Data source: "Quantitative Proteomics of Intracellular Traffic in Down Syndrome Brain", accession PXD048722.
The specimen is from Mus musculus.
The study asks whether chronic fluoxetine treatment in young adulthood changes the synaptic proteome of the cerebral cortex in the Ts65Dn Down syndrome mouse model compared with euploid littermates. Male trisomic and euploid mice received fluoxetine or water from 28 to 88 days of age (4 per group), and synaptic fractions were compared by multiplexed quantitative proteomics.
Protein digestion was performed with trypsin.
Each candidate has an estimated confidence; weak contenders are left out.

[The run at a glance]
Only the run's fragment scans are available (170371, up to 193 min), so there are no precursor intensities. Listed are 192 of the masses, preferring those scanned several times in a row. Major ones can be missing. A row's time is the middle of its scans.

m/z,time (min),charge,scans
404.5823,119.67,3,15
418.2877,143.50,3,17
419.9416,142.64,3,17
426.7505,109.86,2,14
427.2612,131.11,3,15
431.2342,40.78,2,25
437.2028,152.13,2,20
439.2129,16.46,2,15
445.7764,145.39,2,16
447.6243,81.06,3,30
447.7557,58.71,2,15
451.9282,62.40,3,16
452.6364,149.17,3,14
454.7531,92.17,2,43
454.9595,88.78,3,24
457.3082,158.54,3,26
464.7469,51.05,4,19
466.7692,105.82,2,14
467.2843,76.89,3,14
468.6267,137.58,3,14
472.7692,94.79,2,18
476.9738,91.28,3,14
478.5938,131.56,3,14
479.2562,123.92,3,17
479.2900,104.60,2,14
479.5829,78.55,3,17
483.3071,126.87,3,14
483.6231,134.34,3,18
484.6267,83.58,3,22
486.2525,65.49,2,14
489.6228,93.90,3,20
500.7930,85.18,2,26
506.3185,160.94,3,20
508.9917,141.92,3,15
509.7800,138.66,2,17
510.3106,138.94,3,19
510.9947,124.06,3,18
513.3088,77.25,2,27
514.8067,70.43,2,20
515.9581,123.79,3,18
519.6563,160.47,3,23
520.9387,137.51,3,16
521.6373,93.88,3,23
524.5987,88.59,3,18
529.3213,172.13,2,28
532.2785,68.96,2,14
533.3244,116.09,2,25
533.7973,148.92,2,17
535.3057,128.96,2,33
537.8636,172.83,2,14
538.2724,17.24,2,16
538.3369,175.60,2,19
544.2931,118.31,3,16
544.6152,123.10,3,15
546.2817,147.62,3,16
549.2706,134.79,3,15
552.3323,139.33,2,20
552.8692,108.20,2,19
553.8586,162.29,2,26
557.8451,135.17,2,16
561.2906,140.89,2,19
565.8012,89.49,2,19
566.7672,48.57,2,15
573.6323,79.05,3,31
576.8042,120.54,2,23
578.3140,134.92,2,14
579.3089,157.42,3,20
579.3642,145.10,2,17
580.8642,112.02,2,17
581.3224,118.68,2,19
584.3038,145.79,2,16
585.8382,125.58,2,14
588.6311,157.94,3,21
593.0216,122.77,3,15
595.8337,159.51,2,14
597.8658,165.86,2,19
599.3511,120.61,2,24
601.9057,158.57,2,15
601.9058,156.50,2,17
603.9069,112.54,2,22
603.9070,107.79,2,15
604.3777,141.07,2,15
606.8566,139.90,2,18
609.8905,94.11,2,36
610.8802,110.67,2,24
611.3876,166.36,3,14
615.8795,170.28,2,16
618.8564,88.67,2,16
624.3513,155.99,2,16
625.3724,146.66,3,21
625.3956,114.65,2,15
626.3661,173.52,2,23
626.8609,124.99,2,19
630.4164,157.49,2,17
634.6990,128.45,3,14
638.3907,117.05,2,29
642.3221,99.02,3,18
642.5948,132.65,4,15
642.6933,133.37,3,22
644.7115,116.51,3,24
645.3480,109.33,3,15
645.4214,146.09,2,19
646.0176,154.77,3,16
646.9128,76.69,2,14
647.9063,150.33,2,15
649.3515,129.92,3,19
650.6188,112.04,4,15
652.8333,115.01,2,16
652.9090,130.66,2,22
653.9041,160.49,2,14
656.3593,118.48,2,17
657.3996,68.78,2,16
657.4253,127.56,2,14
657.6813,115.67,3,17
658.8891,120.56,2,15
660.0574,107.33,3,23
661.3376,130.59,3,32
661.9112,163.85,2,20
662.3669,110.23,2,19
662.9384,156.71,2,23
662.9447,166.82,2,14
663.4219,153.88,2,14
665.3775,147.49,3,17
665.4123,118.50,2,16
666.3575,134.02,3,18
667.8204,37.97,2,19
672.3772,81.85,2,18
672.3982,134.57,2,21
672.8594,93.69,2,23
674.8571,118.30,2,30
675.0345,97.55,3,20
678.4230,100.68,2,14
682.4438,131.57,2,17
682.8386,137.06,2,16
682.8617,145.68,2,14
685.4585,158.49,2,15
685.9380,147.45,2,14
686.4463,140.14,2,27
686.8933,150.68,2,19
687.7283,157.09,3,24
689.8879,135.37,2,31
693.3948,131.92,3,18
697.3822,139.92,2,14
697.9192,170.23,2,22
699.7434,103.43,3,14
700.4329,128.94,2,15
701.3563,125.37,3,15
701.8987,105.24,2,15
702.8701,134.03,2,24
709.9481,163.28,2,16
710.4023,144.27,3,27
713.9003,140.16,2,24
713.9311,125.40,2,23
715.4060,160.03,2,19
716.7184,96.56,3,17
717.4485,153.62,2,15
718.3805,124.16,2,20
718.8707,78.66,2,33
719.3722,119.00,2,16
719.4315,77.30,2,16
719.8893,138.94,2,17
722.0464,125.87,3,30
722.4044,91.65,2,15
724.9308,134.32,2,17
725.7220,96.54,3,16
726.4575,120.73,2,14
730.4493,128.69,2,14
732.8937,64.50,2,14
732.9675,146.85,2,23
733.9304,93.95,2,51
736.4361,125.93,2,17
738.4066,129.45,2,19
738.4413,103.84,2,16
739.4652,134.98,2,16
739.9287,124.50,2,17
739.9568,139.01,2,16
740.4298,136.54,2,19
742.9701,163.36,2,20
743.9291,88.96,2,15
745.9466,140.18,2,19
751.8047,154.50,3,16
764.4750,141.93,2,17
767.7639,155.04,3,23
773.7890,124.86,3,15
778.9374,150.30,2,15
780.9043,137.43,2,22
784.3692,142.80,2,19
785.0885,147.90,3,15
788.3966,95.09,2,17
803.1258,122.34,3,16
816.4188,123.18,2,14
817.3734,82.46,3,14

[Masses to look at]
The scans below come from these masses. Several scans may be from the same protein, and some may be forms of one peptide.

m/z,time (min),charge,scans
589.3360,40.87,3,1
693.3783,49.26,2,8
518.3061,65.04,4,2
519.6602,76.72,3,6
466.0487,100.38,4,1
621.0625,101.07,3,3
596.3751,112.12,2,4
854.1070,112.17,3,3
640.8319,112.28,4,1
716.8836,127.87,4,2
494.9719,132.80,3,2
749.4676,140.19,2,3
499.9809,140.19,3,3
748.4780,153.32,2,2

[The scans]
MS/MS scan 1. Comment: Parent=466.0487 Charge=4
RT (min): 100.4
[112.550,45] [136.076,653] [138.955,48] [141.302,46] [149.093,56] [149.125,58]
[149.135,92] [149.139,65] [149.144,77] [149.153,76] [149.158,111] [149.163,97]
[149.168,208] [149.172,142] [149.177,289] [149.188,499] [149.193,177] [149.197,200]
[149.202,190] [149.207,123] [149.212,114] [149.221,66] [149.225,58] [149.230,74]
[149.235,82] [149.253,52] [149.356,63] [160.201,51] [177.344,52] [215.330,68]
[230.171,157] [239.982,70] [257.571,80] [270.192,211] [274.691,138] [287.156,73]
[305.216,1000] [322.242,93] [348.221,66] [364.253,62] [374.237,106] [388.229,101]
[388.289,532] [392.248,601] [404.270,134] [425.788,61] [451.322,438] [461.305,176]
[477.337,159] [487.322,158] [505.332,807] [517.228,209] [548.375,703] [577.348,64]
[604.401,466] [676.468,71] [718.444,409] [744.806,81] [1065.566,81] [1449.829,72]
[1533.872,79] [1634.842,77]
First choice: (tmtpro)-SIVNYK(tmtpro)PK(tmtpro)
Est. probability: 99%
Labelled peaks: 136.076: imm. Y, 274.691: y2++, 305.216: tag ion, 364.253: a1, 392.248: b1, 451.322: y1, 477.337: a2, 487.322: b2-H2O, 505.332: b2, 548.375: y2, 604.401: b3, 718.444: b4

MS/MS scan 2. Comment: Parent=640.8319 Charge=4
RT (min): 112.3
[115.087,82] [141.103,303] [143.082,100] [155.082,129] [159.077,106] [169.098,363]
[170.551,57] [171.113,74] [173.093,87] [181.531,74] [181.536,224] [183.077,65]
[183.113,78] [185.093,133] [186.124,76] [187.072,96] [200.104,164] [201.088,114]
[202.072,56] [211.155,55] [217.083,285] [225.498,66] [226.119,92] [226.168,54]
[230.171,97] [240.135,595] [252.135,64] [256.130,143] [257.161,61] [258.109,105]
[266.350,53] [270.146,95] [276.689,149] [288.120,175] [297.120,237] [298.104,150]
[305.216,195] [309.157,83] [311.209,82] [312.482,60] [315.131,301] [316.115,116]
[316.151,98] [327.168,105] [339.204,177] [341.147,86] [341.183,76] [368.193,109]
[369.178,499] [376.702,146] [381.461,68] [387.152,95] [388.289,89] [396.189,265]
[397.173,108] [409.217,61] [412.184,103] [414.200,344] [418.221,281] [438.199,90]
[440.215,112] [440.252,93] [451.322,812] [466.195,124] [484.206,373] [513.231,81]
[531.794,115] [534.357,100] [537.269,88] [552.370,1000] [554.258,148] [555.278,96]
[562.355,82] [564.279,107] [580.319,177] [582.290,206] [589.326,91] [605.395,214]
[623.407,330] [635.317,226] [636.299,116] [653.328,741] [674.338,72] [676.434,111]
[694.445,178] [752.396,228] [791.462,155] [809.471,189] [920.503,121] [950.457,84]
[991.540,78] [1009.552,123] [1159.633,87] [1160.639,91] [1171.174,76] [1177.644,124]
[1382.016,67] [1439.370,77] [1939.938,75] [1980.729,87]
First choice: QADVPAAVTDAAATTPAAEDAATK(tmtpro)
Est. probability: 99%
Labelled peaks: 115.087: int(AA-CO), 141.103: int(PA-CO), 143.082: int(AA), 155.082: int(AT-H2O), 159.077: int(AD-CO), 169.098: int(PA), 171.113: int(AV), 173.093: int(AT), 183.077: b2-NH3, 187.072: int(AD), 200.104: b2, 201.088: int(AE), 217.083: int(TD), 240.135: int(PAA), 252.135: int(TPA-H2O), 258.109: int(DAA), 270.146: int(TPA), 276.689: y2++, 288.120: int(TDA), 297.120: b3-H2O, 298.104: b3-NH3, 305.216: tag ion, 315.131: b3, 316.115: int(AED), 316.151: int(VTD), 339.204: int(VPAA), 341.183: int(TPAA), 369.178: int(PAAE), 387.152: int(AAED), 396.189: b4-H2O, 397.173: b4-NH3, 414.200: b4, 440.252: int(PAAVT), 451.322: y1, 484.206: int(PAAED), 531.794: y8-H2O++, 534.357: y2-H2O, 552.370: y2, 555.278: int(PAAVTD), 564.279: b6-H2O, 580.319: y9-H2O++, 582.290: b6, 589.326: y9++, 605.395: y3-H2O, 623.407: y3, 635.317: b7-H2O, 636.299: b7-NH3, 653.328: b7, 676.434: y4-H2O, 694.445: y4, 752.396: b8, 791.462: y5-H2O, 809.471: y5, 920.503: y6-H2O, 950.457: b10-H2O, 991.540: y7-H2O, 1009.552: y7, 1159.633: y9-H2O, 1160.639: y9-H2O isotope, 1177.644: y9

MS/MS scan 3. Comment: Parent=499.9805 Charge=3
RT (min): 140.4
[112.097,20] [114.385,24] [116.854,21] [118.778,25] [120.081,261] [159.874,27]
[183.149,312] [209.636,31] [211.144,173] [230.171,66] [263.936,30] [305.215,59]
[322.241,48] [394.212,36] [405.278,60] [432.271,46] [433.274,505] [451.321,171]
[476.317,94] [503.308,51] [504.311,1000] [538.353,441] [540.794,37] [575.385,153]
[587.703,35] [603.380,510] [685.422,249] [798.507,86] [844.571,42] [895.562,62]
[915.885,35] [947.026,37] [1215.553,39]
First choice: (tmtpro)-QAVPLFSK(tmtpro)
Est. probability: 99%
Labelled peaks: 120.081: imm. F, 183.149: int(PL-CO), 211.144: int(PL), 305.215: tag ion, 405.278: a1, 433.274: b1, 451.321: y1, 476.317: a2, 504.311: b2, 538.353: y2, 575.385: a3, 603.380: b3, 685.422: y3, 798.507: y4, 895.562: y5

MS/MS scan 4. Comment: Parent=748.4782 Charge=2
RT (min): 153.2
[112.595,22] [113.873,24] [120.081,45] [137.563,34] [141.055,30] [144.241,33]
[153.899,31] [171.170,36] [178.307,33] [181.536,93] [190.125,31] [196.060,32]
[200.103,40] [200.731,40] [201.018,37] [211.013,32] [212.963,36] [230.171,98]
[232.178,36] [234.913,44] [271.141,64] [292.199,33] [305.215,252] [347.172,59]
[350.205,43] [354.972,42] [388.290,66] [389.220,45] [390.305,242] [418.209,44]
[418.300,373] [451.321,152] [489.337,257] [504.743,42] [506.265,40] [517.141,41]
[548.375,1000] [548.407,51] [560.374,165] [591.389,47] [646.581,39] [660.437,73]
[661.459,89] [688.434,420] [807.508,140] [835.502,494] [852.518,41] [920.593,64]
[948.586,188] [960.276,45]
First choice: (tmtpro)-LAAQFIPK(tmtpro)
Est. probability: 99%
Labelled peaks: 120.081: imm. F, 200.103: int(AQ), 271.141: int(AAQ), 305.215: tag ion, 347.172: int(AQF), 389.220: int(QFI), 390.305: a1, 418.209: int(AAQF), 418.300: b1, 451.321: y1, 489.337: b2, 548.375: y2, 560.374: b3, 660.437: a4, 661.459: y3, 688.434: b4, 807.508: a5, 835.502: b5, 920.593: a6, 948.586: b6

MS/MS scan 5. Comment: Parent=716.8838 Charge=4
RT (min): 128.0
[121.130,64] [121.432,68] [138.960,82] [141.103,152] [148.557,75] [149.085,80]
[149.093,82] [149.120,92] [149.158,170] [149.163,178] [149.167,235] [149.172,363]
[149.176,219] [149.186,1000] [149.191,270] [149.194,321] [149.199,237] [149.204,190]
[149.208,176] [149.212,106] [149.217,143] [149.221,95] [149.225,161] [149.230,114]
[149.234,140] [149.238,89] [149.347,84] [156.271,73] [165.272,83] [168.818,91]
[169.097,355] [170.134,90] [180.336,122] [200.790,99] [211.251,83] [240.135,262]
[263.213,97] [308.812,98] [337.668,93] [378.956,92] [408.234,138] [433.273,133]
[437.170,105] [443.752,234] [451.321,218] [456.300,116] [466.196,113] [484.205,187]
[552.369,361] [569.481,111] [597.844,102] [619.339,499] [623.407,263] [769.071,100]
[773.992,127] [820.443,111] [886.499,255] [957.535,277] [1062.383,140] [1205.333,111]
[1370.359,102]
Relative to scan 2, the neutral mass is about 304.21 Da heavier. Recurring here: that scan's y1, y2 and y3. Moved by the same mass: that scan's b3 to 619.339, b6 to 886.499, b7 to 957.535.
First choice: (tmtpro)-QADVPAAVTDAAATTPAAEDAATK(tmtpro)
Est. probability: 90%
Labelled peaks: 433.273: b1, 451.321: y1, 552.369: y2, 619.339: b3, 623.407: y3, 886.499: b6, 957.535: b7

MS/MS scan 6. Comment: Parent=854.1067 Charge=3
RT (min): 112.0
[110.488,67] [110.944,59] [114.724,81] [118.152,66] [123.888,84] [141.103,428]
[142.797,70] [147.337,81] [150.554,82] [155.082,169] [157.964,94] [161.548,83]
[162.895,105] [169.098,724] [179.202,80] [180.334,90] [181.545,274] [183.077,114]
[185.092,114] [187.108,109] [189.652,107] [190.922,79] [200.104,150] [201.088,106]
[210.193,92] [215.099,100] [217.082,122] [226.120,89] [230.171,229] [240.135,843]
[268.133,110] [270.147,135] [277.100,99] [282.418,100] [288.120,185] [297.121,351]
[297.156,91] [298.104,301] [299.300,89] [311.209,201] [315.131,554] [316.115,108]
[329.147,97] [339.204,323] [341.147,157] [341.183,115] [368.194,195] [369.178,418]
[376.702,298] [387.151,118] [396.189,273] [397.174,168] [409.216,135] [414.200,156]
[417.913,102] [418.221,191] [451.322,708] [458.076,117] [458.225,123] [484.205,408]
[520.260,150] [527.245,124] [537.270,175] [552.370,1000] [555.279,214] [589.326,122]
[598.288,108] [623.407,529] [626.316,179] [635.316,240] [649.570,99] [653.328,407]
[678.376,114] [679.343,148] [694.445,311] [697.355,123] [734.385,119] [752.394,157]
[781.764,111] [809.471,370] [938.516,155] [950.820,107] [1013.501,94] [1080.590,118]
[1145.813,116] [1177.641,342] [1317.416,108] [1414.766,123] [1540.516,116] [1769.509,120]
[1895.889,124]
The same neutral mass as scan 2, in a different charge state and at about the same time. Recurring here: scan 2's b8, y1, y2, y3, y4, y5, y9 and y9++.
First choice: QADVPAAVTDAAATTPAAEDAATK(tmtpro)
Est. probability: 99%
Labelled peaks: 183.077: b2-NH3, 200.104: b2, 240.135: int(PAA), 270.147: int(TPA), 288.120: int(TDA), 297.121: b3-H2O, 298.104: b3-NH3, 315.131: b3, 316.115: int(AED), 329.147: int(DAAA), 339.204: int(VPAA), 341.183: int(TPAA), 369.178: int(PAAE), 387.151: int(AAED), 396.189: b4-H2O, 397.174: b4-NH3, 414.200: b4, 451.322: y1, 484.205: int(PAAED), 552.370: y2, 555.279: int(PAAVTD), 589.326: y9++, 623.407: y3, 635.316: b7-H2O, 653.328: b7, 694.445: y4, 734.385: b8-H2O, 752.394: b8, 809.471: y5, 938.516: y6, 1080.590: y8, 1177.641: y9

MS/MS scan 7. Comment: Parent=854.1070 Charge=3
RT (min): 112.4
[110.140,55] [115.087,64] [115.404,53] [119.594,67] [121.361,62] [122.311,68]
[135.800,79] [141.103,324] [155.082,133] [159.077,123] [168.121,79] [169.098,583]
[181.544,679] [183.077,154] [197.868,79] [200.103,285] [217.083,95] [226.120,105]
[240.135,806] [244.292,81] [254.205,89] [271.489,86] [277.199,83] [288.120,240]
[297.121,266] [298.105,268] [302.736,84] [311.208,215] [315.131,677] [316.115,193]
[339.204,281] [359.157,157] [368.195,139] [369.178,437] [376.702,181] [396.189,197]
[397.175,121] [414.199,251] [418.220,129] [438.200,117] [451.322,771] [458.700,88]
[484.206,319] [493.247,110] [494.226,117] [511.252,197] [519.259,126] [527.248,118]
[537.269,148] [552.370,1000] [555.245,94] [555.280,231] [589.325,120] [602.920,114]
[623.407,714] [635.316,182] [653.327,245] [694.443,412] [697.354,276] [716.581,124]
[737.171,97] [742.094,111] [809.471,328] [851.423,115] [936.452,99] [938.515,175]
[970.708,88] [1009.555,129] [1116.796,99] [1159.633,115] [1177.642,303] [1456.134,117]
Same neutral mass as scan 2, at another charge and at about the same time. The peaks in common include scan 2's y1, y2, y3, y4, y5, y7, y9 and y9++.
First choice: QADVPAAVTDAAATTPAAEDAATK(tmtpro)
Est. probability: 99%
Labelled peaks: 141.103: int(PA-CO), 169.098: int(PA), 183.077: b2-NH3, 200.103: b2, 217.083: int(TD), 240.135: int(PAA), 288.120: int(TDA), 297.121: b3-H2O, 298.105: b3-NH3, 315.131: b3, 316.115: int(AED), 339.204: int(VPAA), 359.157: int(TDAA), 369.178: int(PAAE), 396.189: b4-H2O, 397.175: b4-NH3, 414.199: b4, 451.322: y1, 484.206: int(PAAED), 493.247: b5-H2O, 494.226: b5-NH3, 511.252: b5, 552.370: y2, 555.245: int(PAAEDA), 555.280: int(PAAVTD), 589.325: y9++, 623.407: y3, 635.316: b7-H2O, 653.327: b7, 694.443: y4, 809.471: y5, 938.515: y6, 1009.555: y7, 1159.633: y9-H2O, 1177.642: y9

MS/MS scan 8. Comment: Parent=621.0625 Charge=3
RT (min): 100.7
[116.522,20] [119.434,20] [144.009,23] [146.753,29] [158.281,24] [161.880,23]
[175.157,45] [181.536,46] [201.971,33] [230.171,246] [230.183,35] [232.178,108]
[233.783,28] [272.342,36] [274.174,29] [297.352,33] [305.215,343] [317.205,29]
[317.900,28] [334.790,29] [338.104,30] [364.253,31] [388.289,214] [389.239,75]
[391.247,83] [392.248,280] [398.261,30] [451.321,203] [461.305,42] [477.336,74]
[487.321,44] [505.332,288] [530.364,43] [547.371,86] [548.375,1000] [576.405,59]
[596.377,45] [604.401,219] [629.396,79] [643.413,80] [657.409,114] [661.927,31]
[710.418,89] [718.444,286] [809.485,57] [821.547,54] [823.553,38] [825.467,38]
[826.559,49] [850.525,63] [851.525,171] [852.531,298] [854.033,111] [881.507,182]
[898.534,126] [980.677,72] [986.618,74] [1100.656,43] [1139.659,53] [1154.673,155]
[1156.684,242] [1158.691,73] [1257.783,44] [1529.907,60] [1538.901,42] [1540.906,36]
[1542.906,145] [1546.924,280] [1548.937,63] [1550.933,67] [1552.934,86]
Same neutral mass as scan 1, in a different charge state and at about the same time. Shared peaks include that scan's b1, b2, b3, b4, y1 and y2.
First choice: (tmtpro)-SIVNYK(tmtpro)PK(tmtpro)
Est. probability: 99%
Labelled peaks: 305.215: tag ion, 364.253: a1, 392.248: b1, 451.321: y1, 477.336: a2, 487.321: b2-H2O, 505.332: b2, 530.364: y2-H2O, 548.375: y2, 576.405: a3, 604.401: b3, 629.396: y5++, 657.409: b6++, 710.418: int(NYK(tmtpro)), 718.444: b4, 809.485: int(VNYK(tmtpro)), 881.507: b5, 980.677: y3, 1257.783: y5

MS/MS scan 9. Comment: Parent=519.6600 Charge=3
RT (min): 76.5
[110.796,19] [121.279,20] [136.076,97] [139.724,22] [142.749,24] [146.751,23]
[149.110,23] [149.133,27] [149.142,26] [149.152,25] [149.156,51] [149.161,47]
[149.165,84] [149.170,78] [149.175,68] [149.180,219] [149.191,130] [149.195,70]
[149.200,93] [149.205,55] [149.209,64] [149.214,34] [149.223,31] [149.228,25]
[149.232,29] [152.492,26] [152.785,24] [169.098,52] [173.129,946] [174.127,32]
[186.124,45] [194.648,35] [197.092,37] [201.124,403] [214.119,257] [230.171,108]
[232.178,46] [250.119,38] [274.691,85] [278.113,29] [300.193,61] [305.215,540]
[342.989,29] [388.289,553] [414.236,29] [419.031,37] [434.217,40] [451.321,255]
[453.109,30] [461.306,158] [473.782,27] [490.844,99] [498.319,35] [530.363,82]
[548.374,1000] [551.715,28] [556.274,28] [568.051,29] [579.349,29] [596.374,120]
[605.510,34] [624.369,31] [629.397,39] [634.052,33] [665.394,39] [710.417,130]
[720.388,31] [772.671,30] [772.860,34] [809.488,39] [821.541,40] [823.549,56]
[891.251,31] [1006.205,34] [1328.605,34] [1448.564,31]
Relative to scan 8, the neutral mass is about 304.21 Da lighter. Shared peaks include scan 8's y1, y2 and y5++. Shifted by that mass: that scan's b2 to 201.124, b3 to 300.193, b4 to 414.236.
First choice: SIVNYK(tmtpro)PK(tmtpro)
Est. probability: 99%
Labelled peaks: 136.076: imm. Y, 173.129: a2, 186.124: int(VN-CO), 201.124: b2, 214.119: int(VN), 250.119: int(NY-CO), 274.691: y2++, 278.113: int(NY), 300.193: b3, 305.215: tag ion, 414.236: b4, 451.321: y1, 490.844: y3++, 530.363: y2-H2O, 548.374: y2, 596.374: int(YK(tmtpro)), 629.397: y5++, 710.417: int(NYK(tmtpro)), 809.488: int(VNYK(tmtpro))

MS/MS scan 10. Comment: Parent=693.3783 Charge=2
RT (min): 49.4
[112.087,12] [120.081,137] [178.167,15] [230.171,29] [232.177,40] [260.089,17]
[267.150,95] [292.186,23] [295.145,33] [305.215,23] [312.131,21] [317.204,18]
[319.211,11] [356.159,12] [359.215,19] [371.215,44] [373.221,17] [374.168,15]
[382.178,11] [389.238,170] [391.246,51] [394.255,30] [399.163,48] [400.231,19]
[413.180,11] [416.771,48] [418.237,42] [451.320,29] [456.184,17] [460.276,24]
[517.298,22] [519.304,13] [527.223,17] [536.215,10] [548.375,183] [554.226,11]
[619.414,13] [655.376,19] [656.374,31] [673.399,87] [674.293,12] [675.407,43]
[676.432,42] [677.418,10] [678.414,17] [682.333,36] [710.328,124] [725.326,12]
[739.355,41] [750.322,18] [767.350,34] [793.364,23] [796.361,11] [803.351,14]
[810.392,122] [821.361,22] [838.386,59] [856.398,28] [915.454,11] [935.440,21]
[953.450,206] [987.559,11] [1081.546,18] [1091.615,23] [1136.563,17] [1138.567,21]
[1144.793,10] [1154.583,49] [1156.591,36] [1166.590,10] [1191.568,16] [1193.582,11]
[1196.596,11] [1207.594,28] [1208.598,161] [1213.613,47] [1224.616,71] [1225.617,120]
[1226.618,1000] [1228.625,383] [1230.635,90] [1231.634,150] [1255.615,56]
First choice: no reliable match

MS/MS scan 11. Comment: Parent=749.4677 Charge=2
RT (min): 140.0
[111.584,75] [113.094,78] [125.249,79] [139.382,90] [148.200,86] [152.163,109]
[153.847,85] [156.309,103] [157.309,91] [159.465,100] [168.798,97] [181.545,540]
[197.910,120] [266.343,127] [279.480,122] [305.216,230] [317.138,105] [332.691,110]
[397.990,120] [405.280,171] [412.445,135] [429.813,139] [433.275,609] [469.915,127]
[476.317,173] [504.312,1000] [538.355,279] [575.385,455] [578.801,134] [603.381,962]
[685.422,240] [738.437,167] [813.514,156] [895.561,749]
Same neutral mass as scan 3, at another charge and at about the same time. Recurring here: scan 3's b1, b2, b3, y2, y3 and y5.
First choice: (tmtpro)-QAVPLFSK(tmtpro)
Est. probability: 99%
Labelled peaks: 305.216: tag ion, 405.280: a1, 433.275: b1, 476.317: a2, 504.312: b2, 538.355: y2, 575.385: a3, 603.381: b3, 685.422: y3, 813.514: b5, 895.561: y5

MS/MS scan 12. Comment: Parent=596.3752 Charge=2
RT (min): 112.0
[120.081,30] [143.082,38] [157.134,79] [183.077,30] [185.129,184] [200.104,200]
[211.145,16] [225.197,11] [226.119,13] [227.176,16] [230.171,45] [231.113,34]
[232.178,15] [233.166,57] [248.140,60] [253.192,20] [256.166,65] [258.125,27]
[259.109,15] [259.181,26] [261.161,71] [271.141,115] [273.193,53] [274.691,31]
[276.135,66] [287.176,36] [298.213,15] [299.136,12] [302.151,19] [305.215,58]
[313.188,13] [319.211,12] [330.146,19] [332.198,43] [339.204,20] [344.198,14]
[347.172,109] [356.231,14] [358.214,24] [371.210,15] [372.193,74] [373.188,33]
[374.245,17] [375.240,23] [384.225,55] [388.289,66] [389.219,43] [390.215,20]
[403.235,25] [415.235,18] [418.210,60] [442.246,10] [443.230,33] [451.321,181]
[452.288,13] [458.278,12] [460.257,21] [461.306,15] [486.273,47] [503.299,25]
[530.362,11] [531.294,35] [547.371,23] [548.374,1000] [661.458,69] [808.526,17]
Compared with scan 4, this peptide measures about 304.21 Da lighter. Recurring here: that scan's y1, y2 and y3. Moved by the same mass: scan 4's b2 to 185.129, b3 to 256.166, b4 to 384.225, b5 to 531.294.
First choice: LAAQFIPK(tmtpro)
Est. probability: 99%
Labelled peaks: 120.081: imm. F, 143.082: int(AA), 157.134: a2, 185.129: b2, 200.104: int(AQ), 211.145: int(IP), 233.166: int(FI-CO), 248.140: int(QF-CO), 256.166: b3, 261.161: int(FI), 271.141: int(AAQ), 276.135: int(QF), 305.215: tag ion, 347.172: int(AQF), 356.231: a4, 358.214: int(FIP), 384.225: b4, 389.219: int(QFI), 418.210: int(AAQF), 451.321: y1, 460.257: int(AQFI), 486.273: int(QFIP), 503.299: a5, 530.362: y2-H2O, 531.294: b5, 548.374: y2, 661.458: y3, 808.526: y4

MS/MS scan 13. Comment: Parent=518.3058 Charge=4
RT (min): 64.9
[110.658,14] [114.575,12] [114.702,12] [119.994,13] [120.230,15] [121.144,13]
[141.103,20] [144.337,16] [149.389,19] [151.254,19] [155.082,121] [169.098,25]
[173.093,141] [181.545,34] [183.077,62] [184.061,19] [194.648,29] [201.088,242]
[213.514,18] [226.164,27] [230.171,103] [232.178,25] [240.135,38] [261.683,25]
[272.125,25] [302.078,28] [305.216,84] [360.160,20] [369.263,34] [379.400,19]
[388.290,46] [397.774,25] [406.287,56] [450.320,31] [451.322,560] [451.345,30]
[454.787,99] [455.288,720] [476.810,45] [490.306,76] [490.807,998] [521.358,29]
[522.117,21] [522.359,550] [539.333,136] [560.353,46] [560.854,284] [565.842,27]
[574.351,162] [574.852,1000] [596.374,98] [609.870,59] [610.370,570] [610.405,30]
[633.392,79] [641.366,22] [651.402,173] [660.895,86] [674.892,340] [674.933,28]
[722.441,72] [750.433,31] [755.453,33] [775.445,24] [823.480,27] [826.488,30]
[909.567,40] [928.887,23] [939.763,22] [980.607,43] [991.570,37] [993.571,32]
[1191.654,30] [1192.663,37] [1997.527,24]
First choice: (tmtpro)-K(tmtpro)GDAPAAEAEAK(tmtpro)
Est. probability: 99%
Labelled peaks: 141.103: int(AP-CO), 169.098: int(AP), 173.093: int(AE-CO), 183.077: int(AE-H2O), 201.088: int(AE), 226.164: y1++, 240.135: int(APA), 261.683: y2++, 272.125: int(AAE), 305.216: tag ion, 369.263: b1++, 397.774: b2++, 451.322: y1, 455.288: b3++, 490.807: b4++, 522.359: y2, 539.333: b5++, 565.842: b6-H2O++, 574.852: b6++, 610.370: b7++, 633.392: y3-H2O, 651.402: y3, 674.892: b8++, 722.441: y4, 909.567: b3, 980.607: b4

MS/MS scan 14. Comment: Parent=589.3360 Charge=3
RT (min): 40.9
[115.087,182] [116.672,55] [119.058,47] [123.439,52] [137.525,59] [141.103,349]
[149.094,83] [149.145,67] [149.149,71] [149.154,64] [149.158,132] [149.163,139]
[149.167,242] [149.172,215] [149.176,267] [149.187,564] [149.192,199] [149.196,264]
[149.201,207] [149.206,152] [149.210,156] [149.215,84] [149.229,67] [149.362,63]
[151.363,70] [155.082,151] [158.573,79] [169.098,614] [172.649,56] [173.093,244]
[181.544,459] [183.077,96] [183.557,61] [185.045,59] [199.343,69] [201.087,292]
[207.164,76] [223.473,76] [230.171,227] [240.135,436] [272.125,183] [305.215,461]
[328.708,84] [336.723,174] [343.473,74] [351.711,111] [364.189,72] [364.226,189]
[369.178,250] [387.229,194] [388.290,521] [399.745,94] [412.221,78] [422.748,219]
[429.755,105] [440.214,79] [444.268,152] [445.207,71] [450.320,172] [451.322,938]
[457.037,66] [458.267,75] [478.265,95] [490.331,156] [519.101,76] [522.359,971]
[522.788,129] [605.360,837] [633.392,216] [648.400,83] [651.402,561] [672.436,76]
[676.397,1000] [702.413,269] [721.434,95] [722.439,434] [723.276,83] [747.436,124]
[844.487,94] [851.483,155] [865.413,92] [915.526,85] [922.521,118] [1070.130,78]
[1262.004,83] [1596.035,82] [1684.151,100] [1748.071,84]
Relative to scan 13, this peptide measures about 304.21 Da lighter. Shared peaks include scan 13's y1, y2, y3 and y4. Moved by the same mass, divided by the ion's charge: that scan's b3 to 605.360, b4 to 676.397, b5++ to 387.229, b6++ to 422.748, b7++ to 458.267.
First choice: K(tmtpro)GDAPAAEAEAK(tmtpro)
Est. probability: 98%
Labelled peaks: 240.135: int(APA), 272.125: int(AAE), 305.215: tag ion, 369.178: int(PAAE), 387.229: b5++, 422.748: b6++, 440.214: int(PAAEA), 451.322: y1, 458.267: b7++, 490.331: b2, 522.359: y2, 522.788: b8++, 605.360: b3, 633.392: y3-H2O, 648.400: a4, 651.402: y3, 676.397: b4, 722.439: y4, 844.487: b6, 851.483: y5, 915.526: b7, 922.521: y6

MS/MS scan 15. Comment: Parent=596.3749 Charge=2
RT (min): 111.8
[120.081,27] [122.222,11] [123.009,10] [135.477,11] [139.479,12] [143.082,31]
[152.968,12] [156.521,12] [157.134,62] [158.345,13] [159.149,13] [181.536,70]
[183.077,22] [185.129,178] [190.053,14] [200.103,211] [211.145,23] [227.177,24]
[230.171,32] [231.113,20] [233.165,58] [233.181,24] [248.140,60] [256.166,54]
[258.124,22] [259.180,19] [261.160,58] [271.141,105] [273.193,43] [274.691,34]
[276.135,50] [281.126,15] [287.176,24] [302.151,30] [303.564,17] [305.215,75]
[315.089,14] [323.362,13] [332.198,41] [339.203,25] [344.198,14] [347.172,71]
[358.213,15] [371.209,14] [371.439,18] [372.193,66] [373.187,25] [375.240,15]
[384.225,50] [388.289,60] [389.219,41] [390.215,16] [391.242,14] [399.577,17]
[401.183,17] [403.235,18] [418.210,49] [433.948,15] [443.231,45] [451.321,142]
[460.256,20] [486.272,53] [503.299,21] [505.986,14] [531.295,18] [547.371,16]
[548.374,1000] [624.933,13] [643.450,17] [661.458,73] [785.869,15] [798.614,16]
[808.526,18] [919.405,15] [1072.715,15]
Same precursor as scan 12 and at about the same time. Shared peaks include that scan's b2, b3, b4, b5, y1, y2, y3 and y4.
First choice: LAAQFIPK(tmtpro)
Est. probability: 99%
Labelled peaks: 120.081: imm. F, 143.082: int(AA), 157.134: a2, 185.129: b2, 200.103: int(AQ), 211.145: int(IP), 233.165: int(FI-CO), 248.140: int(QF-CO), 256.166: b3, 261.160: int(FI), 271.141: int(AAQ), 276.135: int(QF), 305.215: tag ion, 347.172: int(AQF), 358.213: int(FIP), 384.225: b4, 389.219: int(QFI), 418.210: int(AAQF), 451.321: y1, 460.256: int(AQFI), 486.272: int(QFIP), 503.299: a5, 531.295: b5, 548.374: y2, 643.450: y3-H2O, 661.458: y3, 808.526: y4

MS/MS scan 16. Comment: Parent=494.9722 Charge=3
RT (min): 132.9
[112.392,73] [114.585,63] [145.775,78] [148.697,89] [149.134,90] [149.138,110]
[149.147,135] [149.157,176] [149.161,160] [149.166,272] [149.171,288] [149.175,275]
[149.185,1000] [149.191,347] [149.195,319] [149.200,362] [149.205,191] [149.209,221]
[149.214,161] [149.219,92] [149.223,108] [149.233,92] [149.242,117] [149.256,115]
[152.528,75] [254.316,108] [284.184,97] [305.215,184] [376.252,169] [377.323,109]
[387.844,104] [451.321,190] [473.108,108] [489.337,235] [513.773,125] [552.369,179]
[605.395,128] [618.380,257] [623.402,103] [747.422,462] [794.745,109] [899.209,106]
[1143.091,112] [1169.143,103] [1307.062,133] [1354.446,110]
First choice: (tmtpro)-ALEELATK(tmtpro)
Est. probability: 99%
Labelled peaks: 305.215: tag ion, 376.252: b1, 451.321: y1, 489.337: b2, 552.369: y2, 605.395: y3-H2O, 618.380: b3, 623.402: y3, 747.422: b4

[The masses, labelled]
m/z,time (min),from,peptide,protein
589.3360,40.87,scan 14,K(tmtpro)GDAPAAEAEAK(tmtpro),Gap43
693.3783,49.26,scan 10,unknown,-
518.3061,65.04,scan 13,(tmtpro)-K(tmtpro)GDAPAAEAEAK(tmtpro),Gap43
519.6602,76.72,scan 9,SIVNYK(tmtpro)PK(tmtpro),Actn1
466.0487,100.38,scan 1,(tmtpro)-SIVNYK(tmtpro)PK(tmtpro),Actn1
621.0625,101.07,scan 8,(tmtpro)-SIVNYK(tmtpro)PK(tmtpro),Actn1
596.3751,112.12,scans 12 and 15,LAAQFIPK(tmtpro),Api5
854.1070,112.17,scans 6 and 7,QADVPAAVTDAAATTPAAEDAATK(tmtpro),Gap43
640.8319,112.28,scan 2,QADVPAAVTDAAATTPAAEDAATK(tmtpro),Gap43
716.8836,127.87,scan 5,(tmtpro)-QADVPAAVTDAAATTPAAEDAATK(tmtpro),Gap43
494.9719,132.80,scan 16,(tmtpro)-ALEELATK(tmtpro),Tppp3
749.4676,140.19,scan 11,(tmtpro)-QAVPLFSK(tmtpro),Api5
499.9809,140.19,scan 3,(tmtpro)-QAVPLFSK(tmtpro),Api5
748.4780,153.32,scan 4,(tmtpro)-LAAQFIPK(tmtpro),Api5

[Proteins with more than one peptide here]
- Scans 2, 5, 6, 7, 13 and 14: 2 peptides of Neuromodulin (Gap43, P06837). These scans cover residues 56-67 and 158-181 of its 227 residues.
- Scans 3, 4, 11, 12 and 15: 2 peptides of Apoptosis inhibitor 5 (Api5, O35841). These scans cover residues 44-51 and 244-251 of its 504 residues.